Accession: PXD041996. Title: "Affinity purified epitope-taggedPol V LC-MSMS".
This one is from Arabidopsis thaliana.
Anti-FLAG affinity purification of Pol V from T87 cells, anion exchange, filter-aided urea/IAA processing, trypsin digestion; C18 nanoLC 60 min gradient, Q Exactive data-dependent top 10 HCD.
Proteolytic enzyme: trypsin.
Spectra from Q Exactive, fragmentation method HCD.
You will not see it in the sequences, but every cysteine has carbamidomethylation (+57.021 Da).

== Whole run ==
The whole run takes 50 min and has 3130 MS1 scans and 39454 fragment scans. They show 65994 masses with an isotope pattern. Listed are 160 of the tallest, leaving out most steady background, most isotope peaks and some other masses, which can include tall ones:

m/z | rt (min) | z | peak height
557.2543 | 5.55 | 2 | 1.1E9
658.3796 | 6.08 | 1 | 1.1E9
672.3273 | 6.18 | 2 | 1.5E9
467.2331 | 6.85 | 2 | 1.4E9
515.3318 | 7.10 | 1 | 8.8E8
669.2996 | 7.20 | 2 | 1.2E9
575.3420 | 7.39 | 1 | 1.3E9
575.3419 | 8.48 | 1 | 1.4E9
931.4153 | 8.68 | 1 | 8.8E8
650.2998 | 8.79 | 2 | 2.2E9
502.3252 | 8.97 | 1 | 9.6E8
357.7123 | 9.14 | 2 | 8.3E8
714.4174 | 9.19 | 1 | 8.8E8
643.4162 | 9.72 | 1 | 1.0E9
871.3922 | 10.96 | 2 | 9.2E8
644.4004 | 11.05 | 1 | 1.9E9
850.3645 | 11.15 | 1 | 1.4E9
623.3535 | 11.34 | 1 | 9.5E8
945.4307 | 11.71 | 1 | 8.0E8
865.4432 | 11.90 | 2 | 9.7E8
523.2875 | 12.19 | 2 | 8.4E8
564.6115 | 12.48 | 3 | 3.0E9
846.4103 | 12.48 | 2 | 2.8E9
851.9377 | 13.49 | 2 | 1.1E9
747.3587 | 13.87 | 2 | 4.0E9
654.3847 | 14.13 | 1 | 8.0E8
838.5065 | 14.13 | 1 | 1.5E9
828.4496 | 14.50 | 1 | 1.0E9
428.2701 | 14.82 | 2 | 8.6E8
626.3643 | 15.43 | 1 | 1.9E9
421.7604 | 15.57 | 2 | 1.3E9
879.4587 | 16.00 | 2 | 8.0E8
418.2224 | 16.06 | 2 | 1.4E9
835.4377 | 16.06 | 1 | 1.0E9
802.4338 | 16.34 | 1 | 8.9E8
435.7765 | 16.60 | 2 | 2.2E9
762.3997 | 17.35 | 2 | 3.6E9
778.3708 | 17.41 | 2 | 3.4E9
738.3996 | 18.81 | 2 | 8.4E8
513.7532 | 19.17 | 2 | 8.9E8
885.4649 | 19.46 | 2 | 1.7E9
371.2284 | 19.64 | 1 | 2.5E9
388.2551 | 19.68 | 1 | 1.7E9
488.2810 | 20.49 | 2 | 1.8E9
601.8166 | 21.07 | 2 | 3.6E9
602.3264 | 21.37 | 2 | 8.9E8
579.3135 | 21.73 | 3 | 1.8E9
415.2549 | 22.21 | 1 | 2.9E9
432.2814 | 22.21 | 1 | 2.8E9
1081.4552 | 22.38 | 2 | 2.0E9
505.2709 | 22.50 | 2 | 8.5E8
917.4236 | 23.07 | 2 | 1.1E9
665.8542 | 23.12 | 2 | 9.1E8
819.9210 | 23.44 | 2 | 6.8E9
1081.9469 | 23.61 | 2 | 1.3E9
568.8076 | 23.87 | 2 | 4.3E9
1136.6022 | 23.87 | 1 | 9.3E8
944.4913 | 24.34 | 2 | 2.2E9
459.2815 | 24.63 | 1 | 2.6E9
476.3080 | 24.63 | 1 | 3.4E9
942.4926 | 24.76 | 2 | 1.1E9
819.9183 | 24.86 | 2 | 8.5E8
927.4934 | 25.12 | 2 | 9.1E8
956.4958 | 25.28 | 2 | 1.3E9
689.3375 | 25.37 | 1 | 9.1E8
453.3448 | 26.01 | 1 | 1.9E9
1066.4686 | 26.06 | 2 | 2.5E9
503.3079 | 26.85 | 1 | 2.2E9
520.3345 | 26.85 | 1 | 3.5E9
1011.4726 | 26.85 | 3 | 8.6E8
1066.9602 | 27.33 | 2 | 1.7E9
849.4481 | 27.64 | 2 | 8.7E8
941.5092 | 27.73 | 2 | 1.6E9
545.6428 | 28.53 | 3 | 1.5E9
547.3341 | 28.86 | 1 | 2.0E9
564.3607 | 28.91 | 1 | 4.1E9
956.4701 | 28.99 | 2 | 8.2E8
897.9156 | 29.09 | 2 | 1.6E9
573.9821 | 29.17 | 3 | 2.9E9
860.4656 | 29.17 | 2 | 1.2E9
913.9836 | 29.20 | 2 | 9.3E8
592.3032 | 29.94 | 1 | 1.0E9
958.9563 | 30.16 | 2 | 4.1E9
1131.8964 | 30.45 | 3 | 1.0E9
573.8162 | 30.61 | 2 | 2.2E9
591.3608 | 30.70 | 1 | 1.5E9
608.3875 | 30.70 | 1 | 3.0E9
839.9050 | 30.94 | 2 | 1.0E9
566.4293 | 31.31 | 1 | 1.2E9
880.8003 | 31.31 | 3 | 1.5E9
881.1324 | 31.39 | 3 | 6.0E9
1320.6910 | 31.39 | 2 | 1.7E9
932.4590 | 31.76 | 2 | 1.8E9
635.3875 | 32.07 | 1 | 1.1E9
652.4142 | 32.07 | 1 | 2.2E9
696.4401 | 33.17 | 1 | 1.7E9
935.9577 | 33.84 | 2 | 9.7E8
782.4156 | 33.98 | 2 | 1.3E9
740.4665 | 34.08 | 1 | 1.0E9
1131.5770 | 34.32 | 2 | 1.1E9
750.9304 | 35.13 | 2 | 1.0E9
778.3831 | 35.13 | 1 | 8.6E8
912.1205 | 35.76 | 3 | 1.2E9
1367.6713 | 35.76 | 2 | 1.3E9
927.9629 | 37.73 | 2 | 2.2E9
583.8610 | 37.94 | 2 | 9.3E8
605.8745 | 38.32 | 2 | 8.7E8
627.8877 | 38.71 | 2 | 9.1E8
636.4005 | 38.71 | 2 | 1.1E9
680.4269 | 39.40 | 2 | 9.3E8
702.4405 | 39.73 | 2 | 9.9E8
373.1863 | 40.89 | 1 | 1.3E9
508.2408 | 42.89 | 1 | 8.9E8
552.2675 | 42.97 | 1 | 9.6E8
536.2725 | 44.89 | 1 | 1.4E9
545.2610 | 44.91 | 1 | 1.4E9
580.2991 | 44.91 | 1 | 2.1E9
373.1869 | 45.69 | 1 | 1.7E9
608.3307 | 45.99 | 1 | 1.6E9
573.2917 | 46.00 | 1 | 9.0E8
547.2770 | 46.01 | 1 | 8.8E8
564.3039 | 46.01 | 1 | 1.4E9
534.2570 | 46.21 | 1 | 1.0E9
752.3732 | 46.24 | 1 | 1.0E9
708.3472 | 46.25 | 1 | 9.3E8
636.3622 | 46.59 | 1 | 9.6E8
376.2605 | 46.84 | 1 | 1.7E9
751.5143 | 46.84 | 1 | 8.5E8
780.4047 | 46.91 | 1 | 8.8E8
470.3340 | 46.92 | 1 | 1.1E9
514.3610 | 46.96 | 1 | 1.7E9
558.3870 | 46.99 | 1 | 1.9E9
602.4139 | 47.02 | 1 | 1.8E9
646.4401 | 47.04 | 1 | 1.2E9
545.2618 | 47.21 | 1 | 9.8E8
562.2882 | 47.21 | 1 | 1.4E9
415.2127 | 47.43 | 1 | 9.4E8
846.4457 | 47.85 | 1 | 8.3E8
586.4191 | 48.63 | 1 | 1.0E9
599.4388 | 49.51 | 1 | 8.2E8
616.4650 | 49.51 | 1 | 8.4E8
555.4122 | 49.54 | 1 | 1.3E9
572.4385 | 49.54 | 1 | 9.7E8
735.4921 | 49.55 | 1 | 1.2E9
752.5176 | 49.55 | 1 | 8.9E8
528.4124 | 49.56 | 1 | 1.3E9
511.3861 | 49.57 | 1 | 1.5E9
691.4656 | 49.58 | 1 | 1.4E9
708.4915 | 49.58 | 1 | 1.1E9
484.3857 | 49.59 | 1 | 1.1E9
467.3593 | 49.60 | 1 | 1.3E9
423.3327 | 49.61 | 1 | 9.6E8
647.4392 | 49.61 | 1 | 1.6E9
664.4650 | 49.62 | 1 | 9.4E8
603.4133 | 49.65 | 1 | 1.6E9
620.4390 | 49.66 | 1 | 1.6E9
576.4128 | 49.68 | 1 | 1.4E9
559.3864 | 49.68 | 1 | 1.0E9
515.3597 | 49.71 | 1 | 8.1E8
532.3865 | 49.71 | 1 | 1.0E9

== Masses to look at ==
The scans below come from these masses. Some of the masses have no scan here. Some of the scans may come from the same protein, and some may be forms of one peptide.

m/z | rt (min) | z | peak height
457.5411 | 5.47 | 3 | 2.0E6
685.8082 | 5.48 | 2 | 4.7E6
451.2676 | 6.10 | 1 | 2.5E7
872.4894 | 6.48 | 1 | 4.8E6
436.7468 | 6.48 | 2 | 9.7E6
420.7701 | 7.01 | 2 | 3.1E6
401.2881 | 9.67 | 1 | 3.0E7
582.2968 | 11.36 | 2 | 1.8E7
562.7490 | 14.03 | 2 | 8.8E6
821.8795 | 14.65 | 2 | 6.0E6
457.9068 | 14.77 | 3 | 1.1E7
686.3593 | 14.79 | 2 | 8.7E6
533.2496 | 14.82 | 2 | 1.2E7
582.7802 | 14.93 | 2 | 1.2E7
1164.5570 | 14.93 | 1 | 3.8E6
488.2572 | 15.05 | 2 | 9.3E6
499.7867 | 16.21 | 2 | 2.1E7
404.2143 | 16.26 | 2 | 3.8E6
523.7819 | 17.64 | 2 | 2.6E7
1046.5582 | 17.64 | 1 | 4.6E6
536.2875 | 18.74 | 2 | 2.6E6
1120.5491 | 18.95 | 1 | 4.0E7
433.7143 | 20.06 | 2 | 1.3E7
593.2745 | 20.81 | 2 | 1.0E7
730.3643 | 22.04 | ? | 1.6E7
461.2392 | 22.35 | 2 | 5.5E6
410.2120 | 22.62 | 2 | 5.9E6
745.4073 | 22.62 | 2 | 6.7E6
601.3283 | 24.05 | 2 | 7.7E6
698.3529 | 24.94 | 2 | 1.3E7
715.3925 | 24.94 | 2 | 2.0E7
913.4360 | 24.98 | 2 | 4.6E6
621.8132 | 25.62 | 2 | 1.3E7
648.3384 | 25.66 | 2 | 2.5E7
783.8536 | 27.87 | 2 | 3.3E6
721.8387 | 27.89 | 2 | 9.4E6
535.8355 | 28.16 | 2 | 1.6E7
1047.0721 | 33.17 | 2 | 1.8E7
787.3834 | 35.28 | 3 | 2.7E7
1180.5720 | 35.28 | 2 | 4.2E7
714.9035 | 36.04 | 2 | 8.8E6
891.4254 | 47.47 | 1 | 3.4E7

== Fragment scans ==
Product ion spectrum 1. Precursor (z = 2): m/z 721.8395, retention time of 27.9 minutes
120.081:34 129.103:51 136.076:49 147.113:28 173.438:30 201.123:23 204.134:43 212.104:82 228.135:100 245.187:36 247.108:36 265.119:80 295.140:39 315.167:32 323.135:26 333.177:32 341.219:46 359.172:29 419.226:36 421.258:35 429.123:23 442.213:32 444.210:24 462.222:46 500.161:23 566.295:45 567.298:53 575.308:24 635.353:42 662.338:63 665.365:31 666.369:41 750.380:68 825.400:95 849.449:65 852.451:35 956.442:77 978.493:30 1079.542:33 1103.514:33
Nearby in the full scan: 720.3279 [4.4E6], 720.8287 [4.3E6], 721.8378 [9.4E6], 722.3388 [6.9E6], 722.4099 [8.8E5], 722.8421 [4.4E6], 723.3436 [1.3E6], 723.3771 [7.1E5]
Fragment annotation:
147.113 y1+
204.134 y2+
333.177 y3+
462.222 y4+
575.308 y5+
662.338 y6+
825.400 y7+
956.442 y8+
1103.514 y9+
129.103 y1-H2O+
315.167 y3-H2O+
444.210 y4-H2O+
323.135 b4-NH3+
359.172 internal-PNF
120.081 imm(F)
136.076 imm(Y)
Matches: {"AGPNFMYSLEEGK": "99%"}

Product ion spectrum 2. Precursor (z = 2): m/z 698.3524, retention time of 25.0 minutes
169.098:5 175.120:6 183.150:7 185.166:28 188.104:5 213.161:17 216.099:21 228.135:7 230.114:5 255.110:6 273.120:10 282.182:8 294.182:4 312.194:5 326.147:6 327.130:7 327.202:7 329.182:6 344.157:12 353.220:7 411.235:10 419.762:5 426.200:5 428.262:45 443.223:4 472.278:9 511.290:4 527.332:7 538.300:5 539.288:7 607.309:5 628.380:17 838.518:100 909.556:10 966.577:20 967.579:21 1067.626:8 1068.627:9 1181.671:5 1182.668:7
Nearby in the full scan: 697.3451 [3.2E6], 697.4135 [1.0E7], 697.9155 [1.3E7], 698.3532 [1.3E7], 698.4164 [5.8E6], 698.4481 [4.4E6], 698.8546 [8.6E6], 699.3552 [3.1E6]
Fragment annotation:
175.120 y1+
Matches: {"DGVDVDLLHDAAR": "40%"}
Looks chimeric with: VLNTGAPITVPVGR (2+), giving b2+ 213.161, b3+ 327.202, y4+ 428.262, y5+ 527.332, y6+ 628.380, y8+ 838.518, y9+ 909.556, y10+ 966.577, y11+ 1067.626, y12+ 1181.671

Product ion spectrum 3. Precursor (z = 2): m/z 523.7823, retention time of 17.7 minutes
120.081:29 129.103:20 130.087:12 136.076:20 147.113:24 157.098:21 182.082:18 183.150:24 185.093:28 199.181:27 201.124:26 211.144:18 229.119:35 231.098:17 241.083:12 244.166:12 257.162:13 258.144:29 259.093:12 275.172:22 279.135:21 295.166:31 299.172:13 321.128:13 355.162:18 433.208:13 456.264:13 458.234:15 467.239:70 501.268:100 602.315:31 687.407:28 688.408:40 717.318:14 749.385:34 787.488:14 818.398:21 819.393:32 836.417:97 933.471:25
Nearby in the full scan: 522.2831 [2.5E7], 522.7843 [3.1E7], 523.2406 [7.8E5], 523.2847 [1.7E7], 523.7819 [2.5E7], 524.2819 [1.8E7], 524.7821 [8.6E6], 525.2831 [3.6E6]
Fragment annotation:
147.113 y1+
275.172 y2+
501.268 y4+
602.315 y5+
749.385 y6+
836.417 y7+
933.471 y8+
467.239 y8++
211.144 b2+
129.103 y1-H2O+
130.087 y1-NH3+
257.162 y2-H2O+
258.144 y2-NH3+
819.393 y7-NH3+
458.234 y8-H2O++
183.150 a2+
157.098 internal-PS-CO
185.093 internal-PS
355.162 internal-PEQ
433.208 internal-PSFT
120.081 imm(F)
Matches: {"LPSFTPEQK": "99%"}

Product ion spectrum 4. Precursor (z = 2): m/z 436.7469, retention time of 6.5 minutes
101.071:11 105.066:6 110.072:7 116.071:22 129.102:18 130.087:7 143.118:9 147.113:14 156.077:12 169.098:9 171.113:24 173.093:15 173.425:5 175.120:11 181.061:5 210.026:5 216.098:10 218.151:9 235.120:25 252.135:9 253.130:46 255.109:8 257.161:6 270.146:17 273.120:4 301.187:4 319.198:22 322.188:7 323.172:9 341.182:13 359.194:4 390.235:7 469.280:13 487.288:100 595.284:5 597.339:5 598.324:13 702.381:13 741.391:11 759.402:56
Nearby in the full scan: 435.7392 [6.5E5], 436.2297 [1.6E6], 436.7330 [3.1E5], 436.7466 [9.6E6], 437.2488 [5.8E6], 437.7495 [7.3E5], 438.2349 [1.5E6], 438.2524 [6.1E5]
Fragment annotation:
147.113 y1+
218.151 y2+
319.198 y3+
390.235 y4+
487.288 y5+
702.381 y7+
759.402 y8+
171.113 b2+
129.102 y1-H2O+
130.087 y1-NH3+
301.187 y3-H2O+
469.280 y5-H2O+
597.339 y6-H2O+
598.324 y6-NH3+
741.391 y8-H2O+
143.118 a2+
169.098 internal-PA
173.093 internal-AT
216.098 internal-SQ
252.135 internal-PAT-H2O
255.109 internal-GSQ-H2O
270.146 internal-PAT
273.120 internal-GSQ
341.182 internal-PATA
101.071 imm(Q)
Matches: {"IGSQPATAK": "99%"}

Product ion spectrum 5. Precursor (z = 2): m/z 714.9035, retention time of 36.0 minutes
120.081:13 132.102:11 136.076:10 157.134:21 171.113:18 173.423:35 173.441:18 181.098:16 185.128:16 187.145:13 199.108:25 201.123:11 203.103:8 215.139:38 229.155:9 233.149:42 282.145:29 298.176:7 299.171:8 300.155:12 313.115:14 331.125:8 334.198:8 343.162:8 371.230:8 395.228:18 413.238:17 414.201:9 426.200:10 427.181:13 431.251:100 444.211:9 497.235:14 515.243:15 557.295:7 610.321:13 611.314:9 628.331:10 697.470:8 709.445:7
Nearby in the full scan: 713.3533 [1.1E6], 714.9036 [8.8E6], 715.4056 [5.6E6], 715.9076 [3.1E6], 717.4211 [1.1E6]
Fragment annotation:
132.102 y1+
233.149 y2+
334.198 y3+
431.251 y4+
185.128 b2+
299.171 b3+
414.201 b4+
515.243 b5+
628.331 b6+
215.139 y2-H2O+
413.238 y4-H2O+
282.145 b3-NH3+
497.235 b5-H2O+
610.321 b6-H2O+
157.134 a2+
171.113 internal-PT-CO
181.098 internal-PT-H2O
199.108 internal-PT
203.103 internal-TT
298.176 internal-VPT
300.155 internal-PTT
313.115 internal-NDT-H2O
331.125 internal-NDT
343.162 internal-LND
371.230 internal-ITGV
444.211 internal-LNDT
Matches: {"ALNDTIITGVPTTI": "99%"}

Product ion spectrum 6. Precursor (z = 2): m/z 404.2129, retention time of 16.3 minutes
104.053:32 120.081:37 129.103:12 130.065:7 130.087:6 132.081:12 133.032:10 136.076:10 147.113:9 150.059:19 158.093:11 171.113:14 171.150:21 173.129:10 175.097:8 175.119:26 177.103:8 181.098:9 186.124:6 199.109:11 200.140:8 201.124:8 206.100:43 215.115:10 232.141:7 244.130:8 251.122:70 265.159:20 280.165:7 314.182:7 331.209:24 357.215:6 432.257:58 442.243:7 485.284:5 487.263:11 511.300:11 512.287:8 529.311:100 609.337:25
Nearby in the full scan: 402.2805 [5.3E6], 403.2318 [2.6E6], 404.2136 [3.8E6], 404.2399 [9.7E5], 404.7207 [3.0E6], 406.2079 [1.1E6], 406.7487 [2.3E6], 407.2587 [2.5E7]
Fragment annotation:
175.119 y1+
232.141 y2+
331.209 y3+
432.257 y4+
529.311 y5+
265.159 y5++
158.093 y1-NH3+
215.115 y2-NH3+
314.182 y3-NH3+
511.300 y5-H2O+
512.287 y5-NH3+
251.122 a2+
171.113 internal-PT-CO
173.129 internal-TV-CO
181.098 internal-PT-H2O
199.109 internal-PT
201.124 internal-TV
104.053 imm(M)
120.081 imm(F)
Matches: {"MFPTVGR": "99%"}

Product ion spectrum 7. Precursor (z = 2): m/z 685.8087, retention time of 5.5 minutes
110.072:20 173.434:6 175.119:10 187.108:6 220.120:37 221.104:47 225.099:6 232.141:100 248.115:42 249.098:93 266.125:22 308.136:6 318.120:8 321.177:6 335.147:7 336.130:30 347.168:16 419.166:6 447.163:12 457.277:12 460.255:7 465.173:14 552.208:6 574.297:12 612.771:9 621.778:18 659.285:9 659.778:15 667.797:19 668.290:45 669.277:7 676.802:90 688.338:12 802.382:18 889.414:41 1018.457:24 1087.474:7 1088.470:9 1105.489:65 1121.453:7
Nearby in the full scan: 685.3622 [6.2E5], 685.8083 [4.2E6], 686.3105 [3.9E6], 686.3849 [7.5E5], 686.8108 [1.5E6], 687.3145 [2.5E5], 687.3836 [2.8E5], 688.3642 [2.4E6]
Fragment annotation:
175.119 y1+
232.141 y2+
347.168 y3+
460.255 y4+
574.297 y5+
688.338 y6+
802.382 y7+
889.414 y8+
1018.457 y9+
1105.489 y10+
621.778 y11++
266.125 b2+
1087.474 y10-H2O+
1088.470 y10-NH3+
612.771 y11-H2O++
248.115 b2-H2O+
249.098 b2-NH3+
335.147 b3-H2O+
336.130 b3-NH3+
465.173 b4-NH3+
552.208 b5-NH3+
1121.453 b10-H2O+
676.802 parent-H2O++
225.099 internal-HS
110.072 imm(H)
Matches: {"QHSESNNNLDGR": "99%"}

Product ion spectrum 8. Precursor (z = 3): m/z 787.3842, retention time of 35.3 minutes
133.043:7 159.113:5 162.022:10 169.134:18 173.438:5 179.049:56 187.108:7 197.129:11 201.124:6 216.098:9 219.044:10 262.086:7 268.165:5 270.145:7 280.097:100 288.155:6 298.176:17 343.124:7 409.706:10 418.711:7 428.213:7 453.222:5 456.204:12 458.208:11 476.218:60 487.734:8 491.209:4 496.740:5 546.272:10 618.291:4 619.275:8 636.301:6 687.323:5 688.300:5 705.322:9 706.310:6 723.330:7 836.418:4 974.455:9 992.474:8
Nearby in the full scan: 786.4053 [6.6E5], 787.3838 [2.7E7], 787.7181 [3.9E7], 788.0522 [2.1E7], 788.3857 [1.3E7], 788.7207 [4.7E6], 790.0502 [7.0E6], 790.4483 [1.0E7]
Fragment annotation:
179.049 y1+
280.097 y2+
476.218 y4+
216.098 b2+
636.301 b6+
723.330 b7+
836.418 b8+
262.086 y2-H2O+
458.208 y4-H2O+
343.124 b4-NH3+
618.291 b6-H2O+
619.275 b6-NH3+
705.322 b7-H2O+
706.310 b7-NH3+
992.474 b10-H2O+
159.113 internal-SV-CO
169.134 internal-PV-CO
187.108 internal-SV
197.129 internal-PV
201.124 internal-SL
270.145 internal-SLS-H2O
288.155 internal-SLS
298.176 internal-PVT
133.043 imm(C(cam))
Matches: {"QSSGLYSLSSVVSVTSSSQPVTC": "90%"}

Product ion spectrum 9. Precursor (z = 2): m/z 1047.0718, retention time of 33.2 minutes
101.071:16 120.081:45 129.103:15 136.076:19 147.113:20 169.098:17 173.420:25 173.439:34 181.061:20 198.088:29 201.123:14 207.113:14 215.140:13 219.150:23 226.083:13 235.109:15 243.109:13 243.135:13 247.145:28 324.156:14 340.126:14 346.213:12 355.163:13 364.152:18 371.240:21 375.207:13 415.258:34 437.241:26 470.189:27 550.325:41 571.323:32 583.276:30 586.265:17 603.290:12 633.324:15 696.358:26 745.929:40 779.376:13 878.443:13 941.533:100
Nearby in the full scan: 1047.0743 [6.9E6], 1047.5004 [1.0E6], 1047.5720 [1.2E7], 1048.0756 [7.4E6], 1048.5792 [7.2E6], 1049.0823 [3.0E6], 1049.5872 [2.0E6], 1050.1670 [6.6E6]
Fragment annotation:
147.113 y1+
941.533 y8+
745.929 y13++
247.145 b2+
375.207 b3+
603.290 b5+
129.103 y1-H2O+
586.265 b5-NH3+
219.150 a2+
324.156 internal-PPE
355.163 internal-PQE
437.241 internal-PPEL
470.189 internal-PQED
550.325 internal-PPELI
583.276 internal-PQEDL
696.358 internal-PQEDLI
101.071 imm(Q)
120.081 imm(F)
Matches: {"FVQNNPPELIPQEDLIVK": "90%"}

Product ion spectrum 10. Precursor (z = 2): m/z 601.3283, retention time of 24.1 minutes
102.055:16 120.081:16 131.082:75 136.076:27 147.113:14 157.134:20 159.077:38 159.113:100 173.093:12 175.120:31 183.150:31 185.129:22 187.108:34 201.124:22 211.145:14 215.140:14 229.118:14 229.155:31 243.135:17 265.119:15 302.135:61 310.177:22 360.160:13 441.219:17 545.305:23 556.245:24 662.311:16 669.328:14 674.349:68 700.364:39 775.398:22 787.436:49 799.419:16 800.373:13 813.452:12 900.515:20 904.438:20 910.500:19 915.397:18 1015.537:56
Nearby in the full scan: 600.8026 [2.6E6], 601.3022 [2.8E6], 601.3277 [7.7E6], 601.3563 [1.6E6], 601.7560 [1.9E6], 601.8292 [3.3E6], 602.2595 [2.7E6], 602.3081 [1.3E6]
Fragment annotation:
175.120 y1+
545.305 y4+
674.349 y5+
787.436 y6+
900.515 y7+
1015.537 y8+
187.108 b2+
302.135 b3+
159.113 a2+
102.055 imm(E)
Matches: {"SVDLIEEQIR": "99%"}

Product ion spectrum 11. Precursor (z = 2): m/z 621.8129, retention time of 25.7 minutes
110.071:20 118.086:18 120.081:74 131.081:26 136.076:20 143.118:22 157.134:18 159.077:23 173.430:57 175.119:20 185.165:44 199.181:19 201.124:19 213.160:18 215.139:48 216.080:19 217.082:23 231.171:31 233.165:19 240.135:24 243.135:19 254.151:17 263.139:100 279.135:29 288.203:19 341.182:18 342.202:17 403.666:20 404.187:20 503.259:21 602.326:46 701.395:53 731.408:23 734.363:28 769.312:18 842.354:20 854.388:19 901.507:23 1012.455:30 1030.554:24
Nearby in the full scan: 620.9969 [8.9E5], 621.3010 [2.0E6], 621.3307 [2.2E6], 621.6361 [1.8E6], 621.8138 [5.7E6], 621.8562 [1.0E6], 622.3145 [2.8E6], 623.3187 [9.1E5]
Fragment annotation:
118.086 y1+
231.171 y2+
159.077 b2+
842.354 b8+
1012.455 b10+
213.160 y2-H2O+
131.081 a2+
110.071 imm(H)
Matches: {"GTTDCLGHVALV": "65%"}

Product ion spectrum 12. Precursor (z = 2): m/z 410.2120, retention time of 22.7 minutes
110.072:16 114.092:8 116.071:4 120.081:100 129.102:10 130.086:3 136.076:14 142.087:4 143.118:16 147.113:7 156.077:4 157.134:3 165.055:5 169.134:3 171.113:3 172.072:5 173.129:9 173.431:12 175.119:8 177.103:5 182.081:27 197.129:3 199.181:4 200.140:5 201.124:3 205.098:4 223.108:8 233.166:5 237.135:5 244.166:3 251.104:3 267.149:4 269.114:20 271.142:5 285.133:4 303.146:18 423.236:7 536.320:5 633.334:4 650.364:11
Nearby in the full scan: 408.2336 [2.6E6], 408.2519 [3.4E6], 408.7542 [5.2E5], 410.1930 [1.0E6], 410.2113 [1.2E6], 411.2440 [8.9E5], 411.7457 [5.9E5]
Fragment annotation: none
Matches: none found

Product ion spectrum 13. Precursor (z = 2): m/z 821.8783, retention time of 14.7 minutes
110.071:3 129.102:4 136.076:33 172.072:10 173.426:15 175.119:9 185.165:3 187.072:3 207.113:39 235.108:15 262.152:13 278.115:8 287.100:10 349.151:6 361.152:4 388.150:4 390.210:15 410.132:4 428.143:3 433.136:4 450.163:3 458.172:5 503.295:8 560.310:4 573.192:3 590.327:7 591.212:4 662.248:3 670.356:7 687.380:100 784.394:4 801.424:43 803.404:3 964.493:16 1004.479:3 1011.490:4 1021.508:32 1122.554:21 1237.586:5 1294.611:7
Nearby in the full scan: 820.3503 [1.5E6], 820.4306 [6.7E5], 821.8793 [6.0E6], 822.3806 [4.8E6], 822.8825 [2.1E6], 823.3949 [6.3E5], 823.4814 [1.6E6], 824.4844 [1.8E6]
Fragment annotation: none
Matches: no confident match

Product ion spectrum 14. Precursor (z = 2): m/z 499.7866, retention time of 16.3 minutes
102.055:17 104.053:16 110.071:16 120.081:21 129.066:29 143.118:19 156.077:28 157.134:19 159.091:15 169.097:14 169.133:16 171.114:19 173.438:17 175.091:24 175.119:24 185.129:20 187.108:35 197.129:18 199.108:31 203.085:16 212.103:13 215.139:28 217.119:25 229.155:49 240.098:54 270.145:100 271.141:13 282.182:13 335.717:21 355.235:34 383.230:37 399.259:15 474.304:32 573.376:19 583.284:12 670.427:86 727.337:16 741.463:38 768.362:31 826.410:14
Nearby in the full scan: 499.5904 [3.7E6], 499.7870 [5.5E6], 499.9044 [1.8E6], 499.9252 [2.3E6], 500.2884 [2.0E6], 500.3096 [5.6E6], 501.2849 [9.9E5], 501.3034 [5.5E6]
Fragment annotation:
175.119 y1+
474.304 y4+
573.376 y5+
670.427 y6+
335.717 y6++
741.463 y7+
240.098 b2-H2O+
102.055 a1+
383.230 internal-PVSV
399.259 internal-VSVL
Matches: {"EQAPVSVLR": "99%"}

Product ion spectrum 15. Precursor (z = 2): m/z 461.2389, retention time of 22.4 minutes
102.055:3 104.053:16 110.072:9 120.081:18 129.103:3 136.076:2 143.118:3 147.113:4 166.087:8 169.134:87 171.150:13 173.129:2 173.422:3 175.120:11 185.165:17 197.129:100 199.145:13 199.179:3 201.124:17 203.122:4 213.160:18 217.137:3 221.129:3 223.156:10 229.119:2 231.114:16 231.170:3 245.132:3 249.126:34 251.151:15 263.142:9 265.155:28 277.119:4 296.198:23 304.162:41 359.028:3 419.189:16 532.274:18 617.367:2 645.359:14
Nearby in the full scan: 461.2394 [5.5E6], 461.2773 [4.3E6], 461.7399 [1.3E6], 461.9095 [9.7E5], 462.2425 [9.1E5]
Fragment annotation:
175.120 y1+
304.162 y2+
419.189 y3+
532.274 y4+
645.359 y5+
277.119 b2+
102.055 a1+
249.126 a2+
120.081 imm(F)
Matches: {"EFLLDER": "98%"}

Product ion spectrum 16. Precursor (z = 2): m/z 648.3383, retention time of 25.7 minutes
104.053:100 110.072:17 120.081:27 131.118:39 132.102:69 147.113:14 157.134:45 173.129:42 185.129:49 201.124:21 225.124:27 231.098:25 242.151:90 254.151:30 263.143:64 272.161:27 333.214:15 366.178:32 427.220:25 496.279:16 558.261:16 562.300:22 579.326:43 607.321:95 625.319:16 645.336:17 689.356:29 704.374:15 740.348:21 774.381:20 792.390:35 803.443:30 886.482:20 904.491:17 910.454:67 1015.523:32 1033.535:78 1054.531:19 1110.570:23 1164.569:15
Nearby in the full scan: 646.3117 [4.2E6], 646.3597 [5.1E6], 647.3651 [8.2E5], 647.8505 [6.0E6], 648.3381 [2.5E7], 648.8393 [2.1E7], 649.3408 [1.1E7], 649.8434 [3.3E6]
Fragment annotation:
132.102 y1+
263.143 y2+
689.356 y6+
1054.531 y9+
242.151 b2+
607.321 b5+
704.374 b6+
803.443 b7+
904.491 b8+
1033.535 b9+
1164.569 b10+
225.124 b2-NH3+
886.482 b8-H2O+
1015.523 b9-H2O+
579.326 a5+
173.129 internal-VT-CO
201.124 internal-VT
231.098 internal-TE
366.178 internal-VEH
427.220 internal-PVTE
558.261 internal-PVTEM
104.053 imm(M)
110.072 imm(H)
Matches: {"IQVEHPVTEMI": "99%"}

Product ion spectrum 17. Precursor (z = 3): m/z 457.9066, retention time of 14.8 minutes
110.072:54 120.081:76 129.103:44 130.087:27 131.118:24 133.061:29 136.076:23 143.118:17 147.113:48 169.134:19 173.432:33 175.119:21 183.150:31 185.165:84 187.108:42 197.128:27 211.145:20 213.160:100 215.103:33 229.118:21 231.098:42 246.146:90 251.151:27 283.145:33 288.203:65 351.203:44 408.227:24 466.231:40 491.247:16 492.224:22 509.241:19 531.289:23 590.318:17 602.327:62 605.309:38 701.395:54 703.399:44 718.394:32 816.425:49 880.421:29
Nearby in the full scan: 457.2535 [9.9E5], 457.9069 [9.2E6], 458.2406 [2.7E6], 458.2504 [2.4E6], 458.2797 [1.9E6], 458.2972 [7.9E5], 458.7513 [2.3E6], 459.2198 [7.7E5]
Fragment annotation:
147.113 y1+
351.203 y3+
466.231 y4+
880.421 y8+
509.241 y9++
129.103 y1-H2O+
130.087 y1-NH3+
110.072 imm(H)
120.081 imm(F)
Matches: {"LQLHSNNVDGFK": "90%"}

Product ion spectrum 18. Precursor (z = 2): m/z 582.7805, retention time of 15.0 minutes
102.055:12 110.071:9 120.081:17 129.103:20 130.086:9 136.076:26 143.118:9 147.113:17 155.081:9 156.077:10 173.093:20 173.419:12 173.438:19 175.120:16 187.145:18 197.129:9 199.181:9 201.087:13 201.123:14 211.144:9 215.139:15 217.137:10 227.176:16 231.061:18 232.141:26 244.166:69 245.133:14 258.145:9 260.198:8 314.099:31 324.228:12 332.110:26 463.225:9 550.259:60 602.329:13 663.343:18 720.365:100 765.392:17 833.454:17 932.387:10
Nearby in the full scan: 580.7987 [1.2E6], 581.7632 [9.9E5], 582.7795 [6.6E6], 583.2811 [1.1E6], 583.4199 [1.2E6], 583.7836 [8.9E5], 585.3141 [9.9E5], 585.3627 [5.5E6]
Fragment annotation:
175.120 y1+
232.141 y2+
463.225 y5+
550.259 y6+
663.343 y7+
720.365 y8+
833.454 y9+
231.061 b2+
332.110 b3+
314.099 b3-H2O+
187.145 internal-TL-CO
197.129 internal-TL-H2O
201.123 internal-IS
215.139 internal-TL
258.145 internal-GIS
Matches: {"DDTLGISSSGGR": "99%"}

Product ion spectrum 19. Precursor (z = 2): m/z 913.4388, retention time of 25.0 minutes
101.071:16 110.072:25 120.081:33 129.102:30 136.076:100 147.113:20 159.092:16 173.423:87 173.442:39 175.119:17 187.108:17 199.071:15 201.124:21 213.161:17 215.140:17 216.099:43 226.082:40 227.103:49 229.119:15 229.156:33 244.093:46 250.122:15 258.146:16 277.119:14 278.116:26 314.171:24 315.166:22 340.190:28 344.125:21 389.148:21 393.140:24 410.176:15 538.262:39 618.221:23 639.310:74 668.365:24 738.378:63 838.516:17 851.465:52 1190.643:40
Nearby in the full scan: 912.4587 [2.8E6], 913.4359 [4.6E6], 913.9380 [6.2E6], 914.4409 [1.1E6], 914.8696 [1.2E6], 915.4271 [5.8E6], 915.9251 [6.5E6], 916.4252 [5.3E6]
Fragment annotation:
147.113 y1+
538.262 y5+
639.310 y6+
738.378 y7+
851.465 y8+
1190.643 y11+
244.093 b2+
129.102 y1-H2O+
226.082 b2-H2O+
389.148 b3-H2O+
618.221 b5-H2O+
216.099 a2+
201.124 internal-VT
213.161 internal-IV
227.103 internal-PE
258.146 internal-VTG
278.116 internal-NY
340.190 internal-PEI
393.140 internal-YND
136.076 imm(Y)
Matches: {"ENYNDPEIIVTGNGYK": "90%"}

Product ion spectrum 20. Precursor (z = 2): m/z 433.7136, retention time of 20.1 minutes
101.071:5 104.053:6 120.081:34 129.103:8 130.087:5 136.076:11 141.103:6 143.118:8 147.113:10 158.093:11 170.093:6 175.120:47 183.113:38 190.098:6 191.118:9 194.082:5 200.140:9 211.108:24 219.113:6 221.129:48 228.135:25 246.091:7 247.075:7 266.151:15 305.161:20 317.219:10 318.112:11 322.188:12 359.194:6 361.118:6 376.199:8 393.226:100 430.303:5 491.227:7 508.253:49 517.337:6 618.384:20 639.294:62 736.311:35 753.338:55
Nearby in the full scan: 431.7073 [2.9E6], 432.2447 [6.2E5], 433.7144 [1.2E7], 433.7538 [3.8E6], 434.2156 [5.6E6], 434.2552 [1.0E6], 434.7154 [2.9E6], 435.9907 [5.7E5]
Fragment annotation:
175.120 y1+
322.188 y2+
393.226 y3+
508.253 y4+
639.294 y5+
753.338 y6+
228.135 b2+
158.093 y1-NH3+
305.161 y2-NH3+
376.199 y3-NH3+
491.227 y4-NH3+
736.311 y6-NH3+
211.108 b2-NH3+
200.140 a2+
191.118 internal-AF-CO
219.113 internal-AF
246.091 internal-NM
247.075 internal-MD
318.112 internal-MDA
361.118 internal-NMD
104.053 imm(M)
120.081 imm(F)
Matches: {"LNMDAFR": "98%"}

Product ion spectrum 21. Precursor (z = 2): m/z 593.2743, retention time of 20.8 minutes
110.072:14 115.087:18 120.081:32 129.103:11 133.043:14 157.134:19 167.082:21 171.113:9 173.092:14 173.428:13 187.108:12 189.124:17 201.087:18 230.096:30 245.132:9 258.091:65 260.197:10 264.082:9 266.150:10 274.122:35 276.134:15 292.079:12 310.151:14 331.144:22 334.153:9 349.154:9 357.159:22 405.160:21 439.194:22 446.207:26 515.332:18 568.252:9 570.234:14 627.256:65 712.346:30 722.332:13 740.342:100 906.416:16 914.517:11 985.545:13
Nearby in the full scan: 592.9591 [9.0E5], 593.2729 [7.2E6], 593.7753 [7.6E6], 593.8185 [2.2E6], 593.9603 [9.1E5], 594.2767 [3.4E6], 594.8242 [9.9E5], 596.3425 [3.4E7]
Fragment annotation:
189.124 y2+
349.154 y3+
446.207 y4+
173.092 b2+
310.151 b3+
439.194 b4+
570.234 b5+
627.256 b6+
740.342 b7+
171.113 y2-H2O+
331.144 y3-H2O+
722.332 b7-H2O+
712.346 a7+
357.159 internal-PCV
110.072 imm(H)
133.043 imm(C(cam))
Matches: {"TAHEMGIPCVA": "99%"}

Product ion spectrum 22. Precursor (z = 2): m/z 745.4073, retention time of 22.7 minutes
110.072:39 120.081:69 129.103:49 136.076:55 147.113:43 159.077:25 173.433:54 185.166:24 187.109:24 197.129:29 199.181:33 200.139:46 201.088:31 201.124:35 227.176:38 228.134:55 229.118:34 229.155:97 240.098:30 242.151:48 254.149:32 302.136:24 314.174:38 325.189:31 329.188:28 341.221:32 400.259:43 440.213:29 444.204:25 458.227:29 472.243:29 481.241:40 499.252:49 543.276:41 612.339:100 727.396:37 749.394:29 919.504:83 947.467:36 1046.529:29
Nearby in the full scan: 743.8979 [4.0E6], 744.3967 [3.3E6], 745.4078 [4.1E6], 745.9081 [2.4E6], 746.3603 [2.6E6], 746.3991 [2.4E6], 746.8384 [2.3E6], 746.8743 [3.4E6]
Fragment annotation:
147.113 y1+
400.259 y4+
612.339 y6+
749.394 y7+
919.504 y9+
159.077 b2+
458.227 b5+
129.103 y1-H2O+
229.155 y2-NH3+
254.149 b3-H2O+
440.213 b5-H2O+
242.151 internal-AIG
110.072 imm(H)
Matches: {"GTLDAIGLHPDGPVK": "99%"}

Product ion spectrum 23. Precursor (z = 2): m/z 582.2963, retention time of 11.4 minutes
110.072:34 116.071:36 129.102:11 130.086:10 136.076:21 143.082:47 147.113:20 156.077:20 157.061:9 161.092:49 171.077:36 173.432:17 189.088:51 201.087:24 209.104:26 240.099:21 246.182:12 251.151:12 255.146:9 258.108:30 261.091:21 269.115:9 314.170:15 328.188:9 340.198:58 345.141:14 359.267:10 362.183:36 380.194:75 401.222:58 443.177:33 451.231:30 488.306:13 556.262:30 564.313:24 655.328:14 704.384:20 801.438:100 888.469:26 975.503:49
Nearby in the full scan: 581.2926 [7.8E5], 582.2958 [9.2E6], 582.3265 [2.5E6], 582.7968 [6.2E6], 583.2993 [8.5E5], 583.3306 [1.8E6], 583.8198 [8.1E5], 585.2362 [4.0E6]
Fragment annotation:
147.113 y1+
246.182 y2+
359.267 y3+
488.306 y4+
704.384 y6+
801.438 y7+
401.222 y7++
888.469 y8+
975.503 y9+
189.088 b2+
129.102 y1-H2O+
130.086 y1-NH3+
171.077 b2-H2O+
258.108 b3-H2O+
345.141 b4-H2O+
161.092 a2+
443.177 internal-PSEE
556.262 internal-PSEEI
655.328 internal-PSEEIV
Matches: {"STSSPSEEIVK": "99%"}

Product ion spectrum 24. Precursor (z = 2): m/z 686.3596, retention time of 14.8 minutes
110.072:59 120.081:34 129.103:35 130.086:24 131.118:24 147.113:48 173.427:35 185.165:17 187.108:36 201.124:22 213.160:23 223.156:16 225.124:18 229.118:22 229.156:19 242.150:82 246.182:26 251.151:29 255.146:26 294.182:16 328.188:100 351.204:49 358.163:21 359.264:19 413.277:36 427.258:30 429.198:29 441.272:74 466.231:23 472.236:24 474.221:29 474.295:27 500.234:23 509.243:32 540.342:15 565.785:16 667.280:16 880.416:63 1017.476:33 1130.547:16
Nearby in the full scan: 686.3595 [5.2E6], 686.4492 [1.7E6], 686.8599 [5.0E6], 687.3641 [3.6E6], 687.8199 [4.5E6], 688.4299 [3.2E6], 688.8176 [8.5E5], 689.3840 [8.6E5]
The same neutral mass as scan 17, in a different charge state and at about the same time. The peaks in common include that scan's y1+, y3+, y4+, y8+ and y9++.
Fragment annotation:
147.113 y1+
294.182 y2+
351.204 y3+
466.231 y4+
880.416 y8+
1017.476 y9+
509.243 y9++
565.785 y10++
242.150 b2+
129.103 y1-H2O+
130.086 y1-NH3+
500.234 y9-H2O++
225.124 b2-NH3+
223.156 internal-LH-CO
251.151 internal-LH
110.072 imm(H)
120.081 imm(F)
Matches: {"LQLHSNNVDGFK": "99%"}

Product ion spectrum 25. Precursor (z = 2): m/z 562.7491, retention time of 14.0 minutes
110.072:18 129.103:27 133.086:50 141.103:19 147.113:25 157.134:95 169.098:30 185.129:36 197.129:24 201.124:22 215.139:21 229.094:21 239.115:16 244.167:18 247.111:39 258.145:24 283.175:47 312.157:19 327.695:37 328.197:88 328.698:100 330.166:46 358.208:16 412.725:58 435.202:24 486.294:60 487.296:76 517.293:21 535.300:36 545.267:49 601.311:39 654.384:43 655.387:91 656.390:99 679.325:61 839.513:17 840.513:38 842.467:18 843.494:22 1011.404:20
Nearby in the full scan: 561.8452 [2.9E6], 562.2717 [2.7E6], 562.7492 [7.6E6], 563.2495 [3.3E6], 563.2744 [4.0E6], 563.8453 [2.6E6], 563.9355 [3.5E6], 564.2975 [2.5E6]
Fragment annotation:
147.113 y1+
435.202 y3+
679.325 y5+
1011.404 y8+
129.103 y1-H2O+
258.145 a3+
Matches: {"LGDCPFCQK": "90%"}

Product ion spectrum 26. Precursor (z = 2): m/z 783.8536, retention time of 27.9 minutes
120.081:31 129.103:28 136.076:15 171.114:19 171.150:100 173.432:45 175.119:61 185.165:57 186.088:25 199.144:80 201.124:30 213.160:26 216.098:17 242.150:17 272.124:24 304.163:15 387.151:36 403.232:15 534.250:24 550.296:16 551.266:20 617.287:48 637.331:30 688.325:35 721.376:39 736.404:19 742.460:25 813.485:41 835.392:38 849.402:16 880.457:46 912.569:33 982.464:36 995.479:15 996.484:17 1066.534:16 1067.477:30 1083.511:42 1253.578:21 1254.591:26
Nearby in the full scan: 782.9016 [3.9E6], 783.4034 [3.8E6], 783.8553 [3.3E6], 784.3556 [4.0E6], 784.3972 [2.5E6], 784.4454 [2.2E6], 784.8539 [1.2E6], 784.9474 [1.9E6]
Fragment annotation:
534.250 y5+
849.402 y8+
1067.477 y10+
272.124 b3+
387.151 b4+
129.103 y1-H2O+
Matches: {"DGVDISMSDITNDGK": "90%"}

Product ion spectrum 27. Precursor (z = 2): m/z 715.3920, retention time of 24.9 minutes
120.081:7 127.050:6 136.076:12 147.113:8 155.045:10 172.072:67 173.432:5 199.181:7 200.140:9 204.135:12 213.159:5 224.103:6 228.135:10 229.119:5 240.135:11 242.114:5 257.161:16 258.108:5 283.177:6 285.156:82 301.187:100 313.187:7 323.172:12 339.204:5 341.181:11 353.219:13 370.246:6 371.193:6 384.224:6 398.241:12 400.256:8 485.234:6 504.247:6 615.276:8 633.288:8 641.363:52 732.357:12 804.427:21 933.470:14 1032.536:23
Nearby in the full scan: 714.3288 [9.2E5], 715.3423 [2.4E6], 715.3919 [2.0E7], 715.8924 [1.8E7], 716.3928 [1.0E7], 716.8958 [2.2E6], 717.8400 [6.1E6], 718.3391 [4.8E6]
Fragment annotation:
147.113 y1+
204.135 y2+
301.187 y3+
400.256 y4+
641.363 y7+
804.427 y8+
933.470 y9+
1032.536 y10+
172.072 b2+
285.156 b3+
398.241 b4+
283.177 y3-H2O+
155.045 b2-NH3+
257.161 a3+
370.246 a4+
200.140 internal-NL-CO
213.159 internal-IV
224.103 internal-PGS-H2O
228.135 internal-NL
229.119 internal-VE
242.114 internal-PGS
341.181 internal-PGSV
136.076 imm(Y)
Matches: {"GNLIVEYPGSVPGK": "99%"}

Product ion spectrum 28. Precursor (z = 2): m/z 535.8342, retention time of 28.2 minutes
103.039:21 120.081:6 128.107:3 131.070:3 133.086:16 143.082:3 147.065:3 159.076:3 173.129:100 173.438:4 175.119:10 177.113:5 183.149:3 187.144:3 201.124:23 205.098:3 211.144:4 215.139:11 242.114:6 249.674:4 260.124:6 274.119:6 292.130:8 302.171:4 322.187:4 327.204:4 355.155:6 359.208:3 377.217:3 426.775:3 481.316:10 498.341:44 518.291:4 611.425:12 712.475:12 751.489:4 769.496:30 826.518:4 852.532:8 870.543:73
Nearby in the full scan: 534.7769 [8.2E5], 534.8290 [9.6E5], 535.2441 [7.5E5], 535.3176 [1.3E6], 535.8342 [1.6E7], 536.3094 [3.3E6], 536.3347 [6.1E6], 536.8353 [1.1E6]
Fragment annotation:
175.119 y1+
498.341 y4+
611.425 y5+
712.475 y6+
769.496 y7+
870.543 y8+
201.124 b2+
302.171 b3+
481.316 y4-NH3+
751.489 y7-H2O+
852.532 y8-H2O+
173.129 a2+
159.076 internal-TG
183.149 internal-LP-CO
187.144 internal-IT-CO
211.144 internal-LP
215.139 internal-IT
242.114 internal-TGT-H2O
260.124 internal-TGT
Matches: {"SITGTLPLIR": "99%"}

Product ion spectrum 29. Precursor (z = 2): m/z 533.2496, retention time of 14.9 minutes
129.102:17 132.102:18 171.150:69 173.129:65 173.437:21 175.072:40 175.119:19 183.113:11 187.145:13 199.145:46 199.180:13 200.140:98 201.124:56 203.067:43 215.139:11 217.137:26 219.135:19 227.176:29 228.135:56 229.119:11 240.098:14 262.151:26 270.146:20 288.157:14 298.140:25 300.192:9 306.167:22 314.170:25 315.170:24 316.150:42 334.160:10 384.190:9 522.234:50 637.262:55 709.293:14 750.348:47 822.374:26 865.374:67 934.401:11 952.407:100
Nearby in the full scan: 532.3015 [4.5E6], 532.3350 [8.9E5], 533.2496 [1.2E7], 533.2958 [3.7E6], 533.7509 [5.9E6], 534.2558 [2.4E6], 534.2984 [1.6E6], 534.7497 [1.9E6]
Fragment annotation:
175.119 y1+
262.151 y2+
522.234 y4+
637.262 y5+
750.348 y6+
865.374 y7+
952.407 y8+
201.124 b2+
316.150 b3+
934.401 y8-H2O+
183.113 b2-H2O+
298.140 b3-H2O+
173.129 a2+
288.157 a3+
175.072 internal-SD-CO
203.067 internal-SD
229.119 internal-DL
Matches: {"ISDLDMESR": "99%"}

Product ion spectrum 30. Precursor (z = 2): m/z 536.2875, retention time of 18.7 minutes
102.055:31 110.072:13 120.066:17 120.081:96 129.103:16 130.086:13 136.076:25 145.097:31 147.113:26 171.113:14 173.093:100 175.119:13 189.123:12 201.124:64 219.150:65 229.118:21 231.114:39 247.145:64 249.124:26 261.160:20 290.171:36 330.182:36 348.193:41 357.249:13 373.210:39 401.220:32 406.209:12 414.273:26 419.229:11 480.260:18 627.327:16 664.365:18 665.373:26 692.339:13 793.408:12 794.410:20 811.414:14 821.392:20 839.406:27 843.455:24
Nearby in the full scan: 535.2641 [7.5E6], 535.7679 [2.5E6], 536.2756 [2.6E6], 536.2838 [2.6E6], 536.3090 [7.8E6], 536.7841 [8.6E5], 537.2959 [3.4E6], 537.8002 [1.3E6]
Fragment annotation:
147.113 y1+
373.210 y3+
843.455 y7+
229.118 b2+
129.103 y1-H2O+
130.086 y1-NH3+
201.124 a2+
102.055 imm(E)
Matches: {"VEDIELPEK": "90%"}
Looks chimeric with: EFESYGPIK (2+), giving y3+ 357.249, y4+ 414.273, y6+ 664.365, y7+ 793.408

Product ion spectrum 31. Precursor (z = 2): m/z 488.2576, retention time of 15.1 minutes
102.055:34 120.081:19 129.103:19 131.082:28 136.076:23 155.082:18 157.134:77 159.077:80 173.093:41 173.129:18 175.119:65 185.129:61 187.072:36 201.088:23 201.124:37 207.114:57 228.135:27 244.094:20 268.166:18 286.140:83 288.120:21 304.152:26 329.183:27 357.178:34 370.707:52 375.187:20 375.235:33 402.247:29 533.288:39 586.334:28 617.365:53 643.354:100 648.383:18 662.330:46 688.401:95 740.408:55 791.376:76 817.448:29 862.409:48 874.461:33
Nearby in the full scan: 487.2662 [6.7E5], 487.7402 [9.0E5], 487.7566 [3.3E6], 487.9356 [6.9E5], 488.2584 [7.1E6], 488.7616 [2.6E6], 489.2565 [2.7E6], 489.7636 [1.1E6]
Fragment annotation:
175.119 y1+
375.235 y3+
617.365 y5+
688.401 y6+
817.448 y7+
874.461 y8+
159.077 b2+
288.120 b3+
131.082 a2+
102.055 imm(E)
Matches: {"TGEAELSLR": "90%"}

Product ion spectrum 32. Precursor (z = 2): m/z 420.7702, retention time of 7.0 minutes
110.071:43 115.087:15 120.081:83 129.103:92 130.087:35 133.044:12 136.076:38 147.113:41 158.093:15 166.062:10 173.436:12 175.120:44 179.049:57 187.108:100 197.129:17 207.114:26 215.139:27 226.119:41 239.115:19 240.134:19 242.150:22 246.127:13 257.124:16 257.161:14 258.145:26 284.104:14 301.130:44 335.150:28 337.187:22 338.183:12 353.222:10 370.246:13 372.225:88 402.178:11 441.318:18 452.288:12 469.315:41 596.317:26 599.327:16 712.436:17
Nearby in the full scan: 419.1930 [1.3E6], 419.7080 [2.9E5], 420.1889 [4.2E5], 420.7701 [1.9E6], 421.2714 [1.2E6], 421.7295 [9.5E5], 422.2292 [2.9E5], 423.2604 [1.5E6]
Fragment annotation:
147.113 y1+
372.225 y3+
712.436 y7+
257.161 b3+
370.246 b4+
469.315 b5+
129.103 y1-H2O+
130.087 y1-NH3+
258.145 y2-NH3+
240.134 b3-NH3+
353.222 b4-NH3+
452.288 b5-NH3+
441.318 a5+
242.150 internal-GAI
Matches: {"KGAIVPQK": "99%"}

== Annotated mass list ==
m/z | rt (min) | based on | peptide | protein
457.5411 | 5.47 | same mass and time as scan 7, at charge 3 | QHSESNNNLDGR | BGLU25
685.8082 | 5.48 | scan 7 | QHSESNNNLDGR | BGLU25
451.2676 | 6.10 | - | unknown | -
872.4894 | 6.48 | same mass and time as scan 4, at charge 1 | IGSQPATAK | BGLU25
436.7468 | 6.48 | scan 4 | IGSQPATAK | BGLU25
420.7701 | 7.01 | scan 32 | KGAIVPQK | AHASS1
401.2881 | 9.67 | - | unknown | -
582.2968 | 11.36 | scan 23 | STSSPSEEIVK | BGLU25
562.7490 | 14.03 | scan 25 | LGDCPFCQK | DHAR3
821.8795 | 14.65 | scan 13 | unknown | -
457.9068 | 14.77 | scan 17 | LQLHSNNVDGFK | BGLU25
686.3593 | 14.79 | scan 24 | LQLHSNNVDGFK | BGLU25
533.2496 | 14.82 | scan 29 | ISDLDMESR | ABH1
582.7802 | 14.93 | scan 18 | DDTLGISSSGGR | Dem-like protein (Q9SZB7)
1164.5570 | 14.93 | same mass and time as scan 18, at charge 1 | DDTLGISSSGGR | Dem-like protein (Q9SZB7)
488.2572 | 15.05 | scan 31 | TGEAELSLR | ABH1
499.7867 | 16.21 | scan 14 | EQAPVSVLR | AHASS1
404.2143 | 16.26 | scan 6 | MFPTVGR | PRMT13 (or a close relative)
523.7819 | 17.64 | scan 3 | LPSFTPEQK | BGLU25
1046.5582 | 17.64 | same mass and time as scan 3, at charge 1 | LPSFTPEQK | BGLU25
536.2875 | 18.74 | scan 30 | VEDIELPEK | PRMT13
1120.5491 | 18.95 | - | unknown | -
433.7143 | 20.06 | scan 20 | LNMDAFR | BGLU25 (or a close relative)
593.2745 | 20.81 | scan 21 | TAHEMGIPCVA | CAC2
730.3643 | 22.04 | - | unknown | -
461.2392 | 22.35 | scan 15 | EFLLDER | CAC2
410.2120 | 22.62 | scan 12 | unknown | -
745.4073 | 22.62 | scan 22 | GTLDAIGLHPDGPVK | Protein-lysine N-methyltransferase AT9943_LOCUS4789 (A0A7G2E4J1)
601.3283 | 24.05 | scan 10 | SVDLIEEQIR | CAC2
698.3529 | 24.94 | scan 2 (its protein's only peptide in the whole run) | DGVDVDLLHDAAR (only a guess) | LSM2, if the peptide is right (rests on one peptide)
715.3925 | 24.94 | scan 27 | GNLIVEYPGSVPGK | At4g17830
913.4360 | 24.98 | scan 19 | ENYNDPEIIVTGNGYK | BGLU25
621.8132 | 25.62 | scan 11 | GTTDCLGHVALV (uncertain) | At4g17830, if the peptide is right
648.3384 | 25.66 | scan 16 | IQVEHPVTEMI | CAC2 (or a close relative)
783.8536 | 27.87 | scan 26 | DGVDISMSDITNDGK | Dem-like protein (Q9SZB7)
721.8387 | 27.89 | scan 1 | AGPNFMYSLEEGK | ABH1
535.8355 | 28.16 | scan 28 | SITGTLPLIR | At4g17830
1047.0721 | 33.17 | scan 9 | FVQNNPPELIPQEDLIVK | At4g17830
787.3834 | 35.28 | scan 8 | QSSGLYSLSSVVSVTSSSQPVTC | -
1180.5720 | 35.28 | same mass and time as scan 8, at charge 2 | QSSGLYSLSSVVSVTSSSQPVTC | -
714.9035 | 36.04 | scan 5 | ALNDTIITGVPTTI | CAC2
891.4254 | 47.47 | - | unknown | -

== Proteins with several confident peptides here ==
- Scans 1, 29 and 31: 3 peptides of Nuclear cap-binding protein subunit 1 (ABH1, Q9SIU2). These scans cover residues 399-407, 480-492 and 705-713 of its 848 residues.
- Scans 3, 4, 7, 17, 19, 20, 23 and 24: 7 peptides of Probable inactive beta-glucosidase 25 (BGLU25, O82772). These scans cover residues 75-86, 105-111, 284-294, 325-333, 372-392 and 409-424 of its 531 residues. 1 of the peptides could also come from a close relative.
- Scans 5, 10, 15, 16 and 21: 5 peptides of Biotin carboxylase, chloroplastic (CAC2, O04983). These scans cover residues 92-102, 347-353, 365-375, 377-386 and 478-491 of its 537 residues. 1 of the peptides could also come from a close relative.
- Scans 6 and 30: 2 peptides of Probable histone-arginine methyltransferase 1.3 (PRMT13, Q84W92). These scans cover residues 242-250 and 286-292 of its 535 residues. 1 of the peptides could also come from a close relative.
- Scans 9, 27 and 28: 3 peptides of Acetylornithine deacetylase (At4g17830, Q9C5C4). These scans cover residues 33-50, 80-93 and 382-391 of its 440 residues. Scan 11 may belong here too.
- Scans 14 and 32: 2 peptides of Acetolactate synthase small subunit 1, chloroplastic (AHASS1, Q93YZ7). These scans cover residues 260-268 and 272-279 of its 491 residues.
- Scans 18 and 26: 2 peptides of Dem-like protein (At4g33400, Q9SZB7). These scans cover residues 41-52 and 365-379 of its 645 residues.